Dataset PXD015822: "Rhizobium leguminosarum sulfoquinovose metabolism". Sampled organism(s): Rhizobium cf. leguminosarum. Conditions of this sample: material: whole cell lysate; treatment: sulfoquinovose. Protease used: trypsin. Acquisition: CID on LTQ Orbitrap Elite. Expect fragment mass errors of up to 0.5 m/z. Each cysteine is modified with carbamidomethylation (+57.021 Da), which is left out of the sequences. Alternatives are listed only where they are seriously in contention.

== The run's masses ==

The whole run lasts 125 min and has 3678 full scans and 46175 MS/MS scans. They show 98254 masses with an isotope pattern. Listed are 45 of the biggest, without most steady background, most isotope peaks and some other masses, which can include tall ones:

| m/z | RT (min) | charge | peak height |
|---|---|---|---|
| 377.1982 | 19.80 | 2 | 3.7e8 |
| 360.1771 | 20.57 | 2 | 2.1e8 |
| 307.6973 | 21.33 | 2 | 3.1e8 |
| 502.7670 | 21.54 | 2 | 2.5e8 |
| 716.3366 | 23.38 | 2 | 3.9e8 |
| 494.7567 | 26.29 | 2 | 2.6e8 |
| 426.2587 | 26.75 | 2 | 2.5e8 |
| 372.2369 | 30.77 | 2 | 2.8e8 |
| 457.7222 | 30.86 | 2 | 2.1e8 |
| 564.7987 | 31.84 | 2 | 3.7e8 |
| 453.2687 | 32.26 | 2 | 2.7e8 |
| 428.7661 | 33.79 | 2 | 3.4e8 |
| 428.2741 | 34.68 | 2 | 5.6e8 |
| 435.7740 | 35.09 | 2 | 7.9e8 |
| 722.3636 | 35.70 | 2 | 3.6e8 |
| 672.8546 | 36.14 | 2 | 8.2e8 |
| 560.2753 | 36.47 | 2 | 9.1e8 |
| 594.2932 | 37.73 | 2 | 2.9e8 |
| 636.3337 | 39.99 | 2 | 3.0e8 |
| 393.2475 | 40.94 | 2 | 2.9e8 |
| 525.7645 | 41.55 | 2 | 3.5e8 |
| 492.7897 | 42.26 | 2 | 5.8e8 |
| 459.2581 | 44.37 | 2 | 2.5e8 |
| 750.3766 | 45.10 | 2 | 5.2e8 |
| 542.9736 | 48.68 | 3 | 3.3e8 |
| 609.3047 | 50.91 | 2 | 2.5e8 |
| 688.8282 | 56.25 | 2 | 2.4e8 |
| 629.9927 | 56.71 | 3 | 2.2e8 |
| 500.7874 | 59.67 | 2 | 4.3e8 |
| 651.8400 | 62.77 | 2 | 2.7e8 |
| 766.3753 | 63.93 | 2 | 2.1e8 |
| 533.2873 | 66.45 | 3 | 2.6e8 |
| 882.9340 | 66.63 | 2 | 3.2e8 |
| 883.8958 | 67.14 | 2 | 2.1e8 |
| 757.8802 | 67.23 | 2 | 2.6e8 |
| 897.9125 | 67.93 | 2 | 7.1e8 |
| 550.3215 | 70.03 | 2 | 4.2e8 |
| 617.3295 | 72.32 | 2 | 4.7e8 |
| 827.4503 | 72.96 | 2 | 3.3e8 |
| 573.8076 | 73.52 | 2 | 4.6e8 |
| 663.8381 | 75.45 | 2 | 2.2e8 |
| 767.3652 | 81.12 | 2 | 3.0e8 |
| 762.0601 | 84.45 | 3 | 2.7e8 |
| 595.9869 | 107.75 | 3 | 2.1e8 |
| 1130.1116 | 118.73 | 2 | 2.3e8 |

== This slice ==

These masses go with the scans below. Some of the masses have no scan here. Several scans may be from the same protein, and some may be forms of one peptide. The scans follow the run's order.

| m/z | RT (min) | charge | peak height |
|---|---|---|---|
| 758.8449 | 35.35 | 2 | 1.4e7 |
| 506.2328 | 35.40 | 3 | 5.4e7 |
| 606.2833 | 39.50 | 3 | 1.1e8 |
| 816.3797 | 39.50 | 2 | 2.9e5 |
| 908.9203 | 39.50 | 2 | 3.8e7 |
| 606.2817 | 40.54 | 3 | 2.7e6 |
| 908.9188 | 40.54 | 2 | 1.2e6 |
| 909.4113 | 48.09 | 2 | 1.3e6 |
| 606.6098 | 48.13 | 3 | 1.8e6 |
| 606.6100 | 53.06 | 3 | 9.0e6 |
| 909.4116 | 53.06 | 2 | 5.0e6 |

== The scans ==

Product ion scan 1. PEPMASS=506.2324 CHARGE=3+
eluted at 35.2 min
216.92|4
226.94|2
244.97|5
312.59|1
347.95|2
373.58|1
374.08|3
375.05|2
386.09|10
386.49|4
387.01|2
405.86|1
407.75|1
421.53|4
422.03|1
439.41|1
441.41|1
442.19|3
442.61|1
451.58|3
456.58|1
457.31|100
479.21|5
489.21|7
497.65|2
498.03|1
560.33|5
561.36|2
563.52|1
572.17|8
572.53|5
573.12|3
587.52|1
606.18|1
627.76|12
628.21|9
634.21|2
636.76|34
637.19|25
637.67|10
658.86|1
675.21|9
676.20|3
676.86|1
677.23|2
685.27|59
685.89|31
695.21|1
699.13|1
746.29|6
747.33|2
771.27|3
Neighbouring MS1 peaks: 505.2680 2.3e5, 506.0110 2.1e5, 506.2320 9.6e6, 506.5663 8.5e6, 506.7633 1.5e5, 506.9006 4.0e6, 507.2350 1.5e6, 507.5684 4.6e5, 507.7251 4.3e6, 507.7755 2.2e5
Putative IDs:
1. FPEMEHADANSIR: very strong, 99%
Assigned peaks: 374.08 -> b3 | 386.09 -> b6^2 | 421.53 -> b7^2 | 442.19 -> y8^2 | 457.31 -> y12^3 | 479.21 -> b8^2 | 489.21 -> y4 | 560.33 -> y5 | 561.36 -> y5 13C | 572.17 -> y10^2 or b10^2 | 627.76 -> y11-H2O^2 | 636.76 -> y11^2 | 675.21 -> y6 | 685.27 -> y12^2 | 746.29 -> y7 | 747.33 -> y7 13C | 771.27 -> b6

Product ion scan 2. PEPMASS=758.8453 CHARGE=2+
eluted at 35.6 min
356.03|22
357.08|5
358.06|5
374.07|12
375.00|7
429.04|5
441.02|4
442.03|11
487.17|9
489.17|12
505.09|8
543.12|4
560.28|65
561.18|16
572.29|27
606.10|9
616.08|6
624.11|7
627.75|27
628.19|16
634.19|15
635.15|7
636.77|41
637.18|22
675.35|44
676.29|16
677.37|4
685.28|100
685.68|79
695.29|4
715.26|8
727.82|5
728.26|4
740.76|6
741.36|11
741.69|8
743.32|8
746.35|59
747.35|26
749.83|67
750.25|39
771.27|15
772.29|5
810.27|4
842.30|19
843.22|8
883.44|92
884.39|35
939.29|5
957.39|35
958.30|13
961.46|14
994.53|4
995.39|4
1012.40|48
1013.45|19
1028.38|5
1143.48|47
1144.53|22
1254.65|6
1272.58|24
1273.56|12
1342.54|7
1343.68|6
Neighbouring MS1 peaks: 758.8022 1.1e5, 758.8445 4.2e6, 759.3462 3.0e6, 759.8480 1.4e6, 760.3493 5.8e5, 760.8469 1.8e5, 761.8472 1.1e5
Same neutral mass as scan 1, in a different charge state and at about the same time. Shared peaks include that scan's b3, b6, y4, y5, y6, y7, y11^2 and y12^2.
Putative IDs:
1. FPEMEHADANSIR: very strong, 99%
Assigned peaks: 356.03 -> b3-H2O | 357.08 -> b3-H2O 13C | 374.07 -> b3 | 487.17 -> b4-H2O | 489.17 -> y4 | 505.09 -> b4 | 560.28 -> y5 | 561.18 -> y5 13C | 572.29 -> y10^2 | 616.08 -> b5-H2O | 627.75 -> y11-H2O^2 | 634.19 -> b5 | 635.15 -> b5 13C | 636.77 -> y11^2 | 675.35 -> y6 | 676.29 -> y6 13C | 685.28 -> y12^2 | 728.26 -> y7-H2O | 743.32 -> a6 | 746.35 -> y7 | 747.35 -> y7 13C | 749.83 -> precursor-H2O^2 | 771.27 -> b6 | 772.29 -> b6 13C | 842.30 -> b7 | 843.22 -> b7 13C | 883.44 -> y8 | 884.39 -> y8 13C | 939.29 -> b8-H2O | 957.39 -> b8 | 958.30 -> b8 13C | 994.53 -> y9-H2O | 995.39 -> y9-NH3 | 1012.40 -> y9 | 1013.45 -> y9 13C | 1028.38 -> b9 | 1143.48 -> y10 | 1144.53 -> y10 13C | 1254.65 -> y11-H2O | 1272.58 -> y11 | 1273.56 -> y11 13C | 1342.54 -> b12 | 1343.68 -> b12 13C

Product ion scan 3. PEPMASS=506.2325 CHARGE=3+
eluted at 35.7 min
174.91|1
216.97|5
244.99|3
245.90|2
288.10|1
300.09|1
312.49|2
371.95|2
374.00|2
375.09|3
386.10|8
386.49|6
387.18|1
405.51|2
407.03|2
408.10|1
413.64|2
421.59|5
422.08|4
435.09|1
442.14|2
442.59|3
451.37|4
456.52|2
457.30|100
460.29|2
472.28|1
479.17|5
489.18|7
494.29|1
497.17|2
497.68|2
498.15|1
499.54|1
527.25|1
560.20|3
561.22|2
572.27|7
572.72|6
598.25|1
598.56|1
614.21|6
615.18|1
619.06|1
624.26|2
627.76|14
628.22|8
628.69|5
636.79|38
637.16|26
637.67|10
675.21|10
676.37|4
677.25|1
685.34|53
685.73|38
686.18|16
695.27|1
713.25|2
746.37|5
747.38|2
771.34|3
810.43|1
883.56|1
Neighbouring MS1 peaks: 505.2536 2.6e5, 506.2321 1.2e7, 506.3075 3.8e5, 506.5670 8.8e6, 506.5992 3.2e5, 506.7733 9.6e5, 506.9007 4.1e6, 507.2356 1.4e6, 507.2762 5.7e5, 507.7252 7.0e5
Same precursor as scan 1. The peaks in common include scan 1's y4, y5, y6, y7, y8^2, y11^2, y12^2 and y12^3.
Putative IDs:
1. FPEMEHADANSIR: very strong, 99%
Assigned peaks: 216.97 -> a2 | 244.99 -> b2 | 374.00 -> b3 | 375.09 -> y3 | 386.10 -> b6^2 | 421.59 -> b7^2 | 442.14 -> y8^2 | 457.30 -> y12^3 | 479.17 -> b8^2 | 489.18 -> y4 | 497.68 -> y9-H2O^2 | 560.20 -> y5 | 627.76 -> y11-H2O^2 | 636.79 -> y11^2 | 675.21 -> y6 | 676.37 -> y6 13C | 685.34 -> y12^2 | 746.37 -> y7 | 747.38 -> y7 13C | 771.34 -> b6

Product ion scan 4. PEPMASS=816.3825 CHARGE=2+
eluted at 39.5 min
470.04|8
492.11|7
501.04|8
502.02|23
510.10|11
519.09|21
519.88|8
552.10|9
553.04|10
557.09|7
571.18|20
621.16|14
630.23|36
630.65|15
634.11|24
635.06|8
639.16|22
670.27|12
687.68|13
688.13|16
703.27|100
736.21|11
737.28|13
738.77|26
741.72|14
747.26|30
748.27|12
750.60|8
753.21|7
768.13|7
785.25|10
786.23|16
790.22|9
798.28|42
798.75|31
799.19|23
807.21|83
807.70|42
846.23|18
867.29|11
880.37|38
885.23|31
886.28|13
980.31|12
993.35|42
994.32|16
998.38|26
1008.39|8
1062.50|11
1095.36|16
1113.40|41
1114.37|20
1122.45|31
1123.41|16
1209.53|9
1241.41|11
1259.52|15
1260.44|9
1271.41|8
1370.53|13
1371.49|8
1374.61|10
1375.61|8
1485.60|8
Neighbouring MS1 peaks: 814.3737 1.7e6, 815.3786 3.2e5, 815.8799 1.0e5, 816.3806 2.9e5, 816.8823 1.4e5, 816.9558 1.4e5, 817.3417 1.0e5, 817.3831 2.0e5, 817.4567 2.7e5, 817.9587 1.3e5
Putative IDs:
1. GTVDHEFVLDQEDK: very strong, 99%
Assigned peaks: 492.11 -> b5-H2O | 510.10 -> b5 | 519.09 -> y4 | 557.09 -> b10^2 | 621.16 -> b6-H2O | 630.23 -> y10^2 | 634.11 -> y5 | 635.06 -> y5 13C | 639.16 -> b6 | 687.68 -> y11^2 | 737.28 -> y12^2 | 747.26 -> y6 | 748.27 -> y6 13C | 768.13 -> b7-H2O | 786.23 -> b7 | 807.21 -> precursor-H2O^2 | 846.23 -> y7 | 867.29 -> b8-H2O | 885.23 -> b8 | 886.28 -> b8 13C | 980.31 -> b9-H2O | 993.35 -> y8 | 994.32 -> y8 13C | 998.38 -> b9 | 1095.36 -> b10-H2O | 1113.40 -> b10 | 1114.37 -> b10 13C | 1122.45 -> y9 | 1123.41 -> y9 13C | 1241.41 -> b11 | 1259.52 -> y10 | 1260.44 -> y10 13C | 1370.53 -> b12 | 1371.49 -> b12 13C | 1374.61 -> y11 | 1375.61 -> y11 13C | 1485.60 -> b13

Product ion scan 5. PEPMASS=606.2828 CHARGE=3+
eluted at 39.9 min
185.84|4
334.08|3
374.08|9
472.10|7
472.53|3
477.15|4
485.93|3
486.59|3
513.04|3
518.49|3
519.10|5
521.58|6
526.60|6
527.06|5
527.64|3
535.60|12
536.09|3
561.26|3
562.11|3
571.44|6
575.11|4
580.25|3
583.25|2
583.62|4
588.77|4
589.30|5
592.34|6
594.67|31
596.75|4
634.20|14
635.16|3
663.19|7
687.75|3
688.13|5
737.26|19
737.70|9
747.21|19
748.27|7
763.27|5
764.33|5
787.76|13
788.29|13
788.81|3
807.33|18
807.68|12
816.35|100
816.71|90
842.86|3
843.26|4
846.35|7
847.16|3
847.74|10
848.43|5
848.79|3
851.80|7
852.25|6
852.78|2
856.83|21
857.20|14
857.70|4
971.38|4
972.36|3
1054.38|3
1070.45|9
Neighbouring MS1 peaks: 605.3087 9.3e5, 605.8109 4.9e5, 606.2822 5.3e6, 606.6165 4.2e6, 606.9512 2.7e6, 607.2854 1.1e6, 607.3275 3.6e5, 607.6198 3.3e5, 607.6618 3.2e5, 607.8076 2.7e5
Compared with scan 4, this peptide measures about 185.08 Da heavier. The two peak together, so the shorter may have broken off the longer in the ion source. Shared peaks include that scan's y4, y5, y6, y7, y11^2 and y12^2. Shifted by that mass: scan 4's b7 to 971.38 (b9 here), b8 to 1070.45 (b10 here).
Putative IDs:
1. NAGTVDHEFVLDQEDK: very strong, 99%
Assigned peaks: 374.08 -> y3-NH3 or y6^2 | 519.10 -> y4 | 535.60 -> b10^2 | 592.34 -> b11^2 | 634.20 -> y5 | 635.16 -> y5 13C | 687.75 -> y11^2 | 737.26 -> y12^2 | 747.21 -> y6 | 748.27 -> y6 13C | 788.29 -> y13^2 | 807.33 -> y14-H2O^2 or b8-NH3 | 816.35 -> y14^2 | 846.35 -> y7 | 847.16 -> y7 13C | 851.80 -> y15^2 | 971.38 -> b9 | 1070.45 -> b10

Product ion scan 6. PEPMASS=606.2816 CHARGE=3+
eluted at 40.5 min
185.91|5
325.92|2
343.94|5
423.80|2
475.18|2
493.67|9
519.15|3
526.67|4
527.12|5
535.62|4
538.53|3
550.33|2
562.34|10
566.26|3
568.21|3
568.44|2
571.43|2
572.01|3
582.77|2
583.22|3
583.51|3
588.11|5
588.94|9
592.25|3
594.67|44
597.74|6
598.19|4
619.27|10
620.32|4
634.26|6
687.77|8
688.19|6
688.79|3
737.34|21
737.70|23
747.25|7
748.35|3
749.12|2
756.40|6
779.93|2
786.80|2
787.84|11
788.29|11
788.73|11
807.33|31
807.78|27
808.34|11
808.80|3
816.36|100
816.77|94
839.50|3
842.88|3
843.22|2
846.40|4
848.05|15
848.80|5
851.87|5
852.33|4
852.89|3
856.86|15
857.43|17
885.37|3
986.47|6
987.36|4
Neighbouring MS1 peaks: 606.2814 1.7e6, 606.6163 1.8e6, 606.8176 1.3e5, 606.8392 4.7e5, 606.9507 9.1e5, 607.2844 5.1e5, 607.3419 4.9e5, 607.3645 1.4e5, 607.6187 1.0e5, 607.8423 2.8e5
Same precursor as scan 5. Recurring here: that scan's y5, y6, y7, y11^2, y12^2, y13^2, y14^2 and y15^2.
Putative IDs:
1. NAGTVDHEFVLDQEDK: very strong, 99%
Assigned peaks: 519.15 -> y4 | 592.25 -> b11^2 | 634.26 -> y5 | 687.77 -> y11^2 | 737.70 -> y12^2 | 747.25 -> y6 | 748.35 -> y6 13C | 787.84 -> y13^2 | 807.78 -> y14-H2O^2 or y14-NH3^2 | 816.36 -> y14^2 | 846.40 -> y7 | 851.87 -> y15^2

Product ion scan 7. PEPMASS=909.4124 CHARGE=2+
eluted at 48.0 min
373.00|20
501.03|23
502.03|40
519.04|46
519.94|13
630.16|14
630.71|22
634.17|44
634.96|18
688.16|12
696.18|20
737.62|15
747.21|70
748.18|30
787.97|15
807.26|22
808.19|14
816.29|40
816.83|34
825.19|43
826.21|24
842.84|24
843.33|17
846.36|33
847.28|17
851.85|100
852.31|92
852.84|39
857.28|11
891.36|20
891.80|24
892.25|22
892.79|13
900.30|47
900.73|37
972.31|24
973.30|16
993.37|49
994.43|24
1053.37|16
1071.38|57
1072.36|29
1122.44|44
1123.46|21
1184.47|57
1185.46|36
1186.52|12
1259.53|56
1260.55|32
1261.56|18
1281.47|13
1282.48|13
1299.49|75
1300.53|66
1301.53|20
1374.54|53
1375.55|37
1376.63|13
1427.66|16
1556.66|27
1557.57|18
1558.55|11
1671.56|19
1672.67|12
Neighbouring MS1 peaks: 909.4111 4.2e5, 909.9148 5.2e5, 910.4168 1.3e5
Relative to scan 5, this peptide measures about 0.98 Da heavier. Recurring here: that scan's y4, y5, y6, y7, y13^2, y14^2 and y15^2.
Putative IDs:
1. N[Deamidated]AGTVDHEFVLDQEDK: very strong, 98%
Assigned peaks: 373.00 -> y3-H2O | 519.04 -> y4 | 519.94 -> y4 13C | 630.71 -> y10^2 | 634.17 -> y5 | 696.18 -> b7 | 747.21 -> y6 | 748.18 -> y6 13C | 787.97 -> y13^2 | 807.26 -> b8-H2O | 816.29 -> y14^2 | 825.19 -> b8 | 826.21 -> b8 13C | 842.84 -> y15-H2O^2 | 846.36 -> y7 | 847.28 -> y7 13C | 851.85 -> y15^2 | 900.30 -> precursor-H2O^2 | 972.31 -> b9 | 973.30 -> b9 13C | 993.37 -> y8 | 994.43 -> y8 13C | 1053.37 -> b10-H2O | 1071.38 -> b10 | 1072.36 -> b10 13C | 1122.44 -> y9 | 1123.46 -> y9 13C | 1184.47 -> b11 | 1185.46 -> b11 13C | 1259.53 -> y10 | 1260.55 -> y10 13C | 1281.47 -> b12-H2O | 1299.49 -> b12 | 1300.53 -> b12 13C | 1374.54 -> y11 | 1375.55 -> y11 13C | 1427.66 -> b13 | 1556.66 -> b14 or y13-H2O | 1671.56 -> b15 | 1672.67 -> b15 13C

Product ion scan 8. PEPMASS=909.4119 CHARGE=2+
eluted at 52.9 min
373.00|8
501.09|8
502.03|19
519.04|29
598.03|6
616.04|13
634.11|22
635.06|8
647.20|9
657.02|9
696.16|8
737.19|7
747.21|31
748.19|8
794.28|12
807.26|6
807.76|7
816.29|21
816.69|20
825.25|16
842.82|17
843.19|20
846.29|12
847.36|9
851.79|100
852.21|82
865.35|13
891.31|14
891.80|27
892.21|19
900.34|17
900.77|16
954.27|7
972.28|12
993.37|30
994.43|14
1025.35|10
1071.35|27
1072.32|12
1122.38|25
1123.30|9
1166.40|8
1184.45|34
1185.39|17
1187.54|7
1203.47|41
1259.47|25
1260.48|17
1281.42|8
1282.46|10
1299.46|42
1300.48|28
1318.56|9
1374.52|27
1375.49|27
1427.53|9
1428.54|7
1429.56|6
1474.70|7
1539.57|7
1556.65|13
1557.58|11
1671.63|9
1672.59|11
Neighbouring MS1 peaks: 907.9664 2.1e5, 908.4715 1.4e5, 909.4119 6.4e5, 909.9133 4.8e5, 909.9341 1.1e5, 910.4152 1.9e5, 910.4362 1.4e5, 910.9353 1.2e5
The same precursor as scan 7, but 5 min later. Recurring here: that scan's y6, y7, y8, y9, y10, y11, y14^2 and y15^2.
Putative IDs:
1. N[Deamidated]AGTVDHEFVLDQEDK: very strong, 98%
Assigned peaks: 373.00 -> y3-H2O | 501.09 -> y4-H2O | 502.03 -> y4-NH3 | 519.04 -> y4 | 616.04 -> y5-H2O | 634.11 -> y5 | 635.06 -> y5 13C | 696.16 -> b7 | 737.19 -> y12^2 | 747.21 -> y6 | 748.19 -> y6 13C | 807.26 -> b8-H2O | 816.29 -> y14^2 | 825.25 -> b8 | 842.82 -> y15-H2O^2 | 846.29 -> y7 | 851.79 -> y15^2 | 900.34 -> precursor-H2O^2 | 954.27 -> b9-H2O | 972.28 -> b9 | 993.37 -> y8 | 994.43 -> y8 13C | 1071.35 -> b10 | 1072.32 -> b10 13C | 1122.38 -> y9 | 1123.30 -> y9 13C | 1166.40 -> b11-H2O | 1184.45 -> b11 | 1185.39 -> b11 13C | 1259.47 -> y10 | 1260.48 -> y10 13C | 1281.42 -> b12-H2O | 1282.46 -> b12-NH3 | 1299.46 -> b12 | 1300.48 -> b12 13C | 1374.52 -> y11 | 1375.49 -> y11 13C | 1427.53 -> b13 | 1428.54 -> b13 13C | 1539.57 -> b14-NH3 | 1556.65 -> b14 or y13-H2O | 1671.63 -> b15 | 1672.59 -> b15 13C

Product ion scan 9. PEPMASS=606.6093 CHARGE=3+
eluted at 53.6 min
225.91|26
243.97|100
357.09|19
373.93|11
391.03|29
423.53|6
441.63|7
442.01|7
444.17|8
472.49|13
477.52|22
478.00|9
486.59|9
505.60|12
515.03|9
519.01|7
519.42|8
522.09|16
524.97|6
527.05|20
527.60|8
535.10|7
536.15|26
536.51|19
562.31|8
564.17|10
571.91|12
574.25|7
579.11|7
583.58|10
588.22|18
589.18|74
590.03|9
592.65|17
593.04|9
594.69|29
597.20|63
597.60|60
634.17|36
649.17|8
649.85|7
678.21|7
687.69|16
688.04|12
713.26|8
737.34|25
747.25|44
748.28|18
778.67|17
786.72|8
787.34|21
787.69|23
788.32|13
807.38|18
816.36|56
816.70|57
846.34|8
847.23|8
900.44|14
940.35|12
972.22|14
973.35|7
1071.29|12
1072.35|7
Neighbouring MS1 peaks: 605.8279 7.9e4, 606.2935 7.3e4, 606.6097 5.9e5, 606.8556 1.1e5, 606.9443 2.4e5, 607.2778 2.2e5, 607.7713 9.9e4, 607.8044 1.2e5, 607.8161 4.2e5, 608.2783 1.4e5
The same neutral mass as scan 8, in a different charge state. Recurring here: that scan's b9, b10, y4, y5, y6, y7, y12^2 and y14^2.
Putative IDs:
1. N[Deamidated]AGTVDHEFVLDQEDK: strong, 95%
Assigned peaks: 225.91 -> b3-H2O | 243.97 -> b3 | 391.03 -> y3 | 423.53 -> y7^2 | 444.17 -> b5 | 486.59 -> b9^2 | 519.01 -> y4 | 536.15 -> b10^2 | 592.65 -> b11^2 | 634.17 -> y5 | 678.21 -> b7-H2O | 687.69 -> y11^2 | 737.34 -> y12^2 | 747.25 -> y6 | 748.28 -> y6 13C | 787.69 -> y13^2 | 816.70 -> y14^2 | 846.34 -> y7 | 972.22 -> b9 | 973.35 -> b9 13C | 1071.29 -> b10 | 1072.35 -> b10 13C

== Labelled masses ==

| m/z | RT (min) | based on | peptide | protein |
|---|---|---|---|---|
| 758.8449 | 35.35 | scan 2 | FPEMEHADANSIR | Copper oxidase (A0A2K9Z267) |
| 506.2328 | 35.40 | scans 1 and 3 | FPEMEHADANSIR | Copper oxidase (A0A2K9Z267) |
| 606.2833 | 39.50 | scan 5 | NAGTVDHEFVLDQEDK | Copper oxidase (A0A2K9Z267) |
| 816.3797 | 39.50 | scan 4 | GTVDHEFVLDQEDK | Copper oxidase (A0A2K9Z267) |
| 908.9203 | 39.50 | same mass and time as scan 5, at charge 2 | NAGTVDHEFVLDQEDK | Copper oxidase (A0A2K9Z267) |
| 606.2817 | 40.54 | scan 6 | NAGTVDHEFVLDQEDK | Copper oxidase (A0A2K9Z267) |
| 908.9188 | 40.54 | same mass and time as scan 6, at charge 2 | NAGTVDHEFVLDQEDK | Copper oxidase (A0A2K9Z267) |
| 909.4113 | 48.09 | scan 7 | N[Deamidated]AGTVDHEFVLDQEDK | Copper oxidase (A0A2K9Z267) |
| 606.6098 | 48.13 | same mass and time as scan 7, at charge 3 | N[Deamidated]AGTVDHEFVLDQEDK | Copper oxidase (A0A2K9Z267) |
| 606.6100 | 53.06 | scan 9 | N[Deamidated]AGTVDHEFVLDQEDK | Copper oxidase (A0A2K9Z267) |
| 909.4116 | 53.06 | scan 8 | N[Deamidated]AGTVDHEFVLDQEDK | Copper oxidase (A0A2K9Z267) |

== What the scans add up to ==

- Scans 1, 2, 3, 4, 5, 6, 7, 8 and 9: 3 peptides of Copper oxidase (CUJ84_Chr001965, A0A2K9Z267, Rhizobium leguminosarum). These scans cover residues 79-94 and 105-117 of its 159 residues.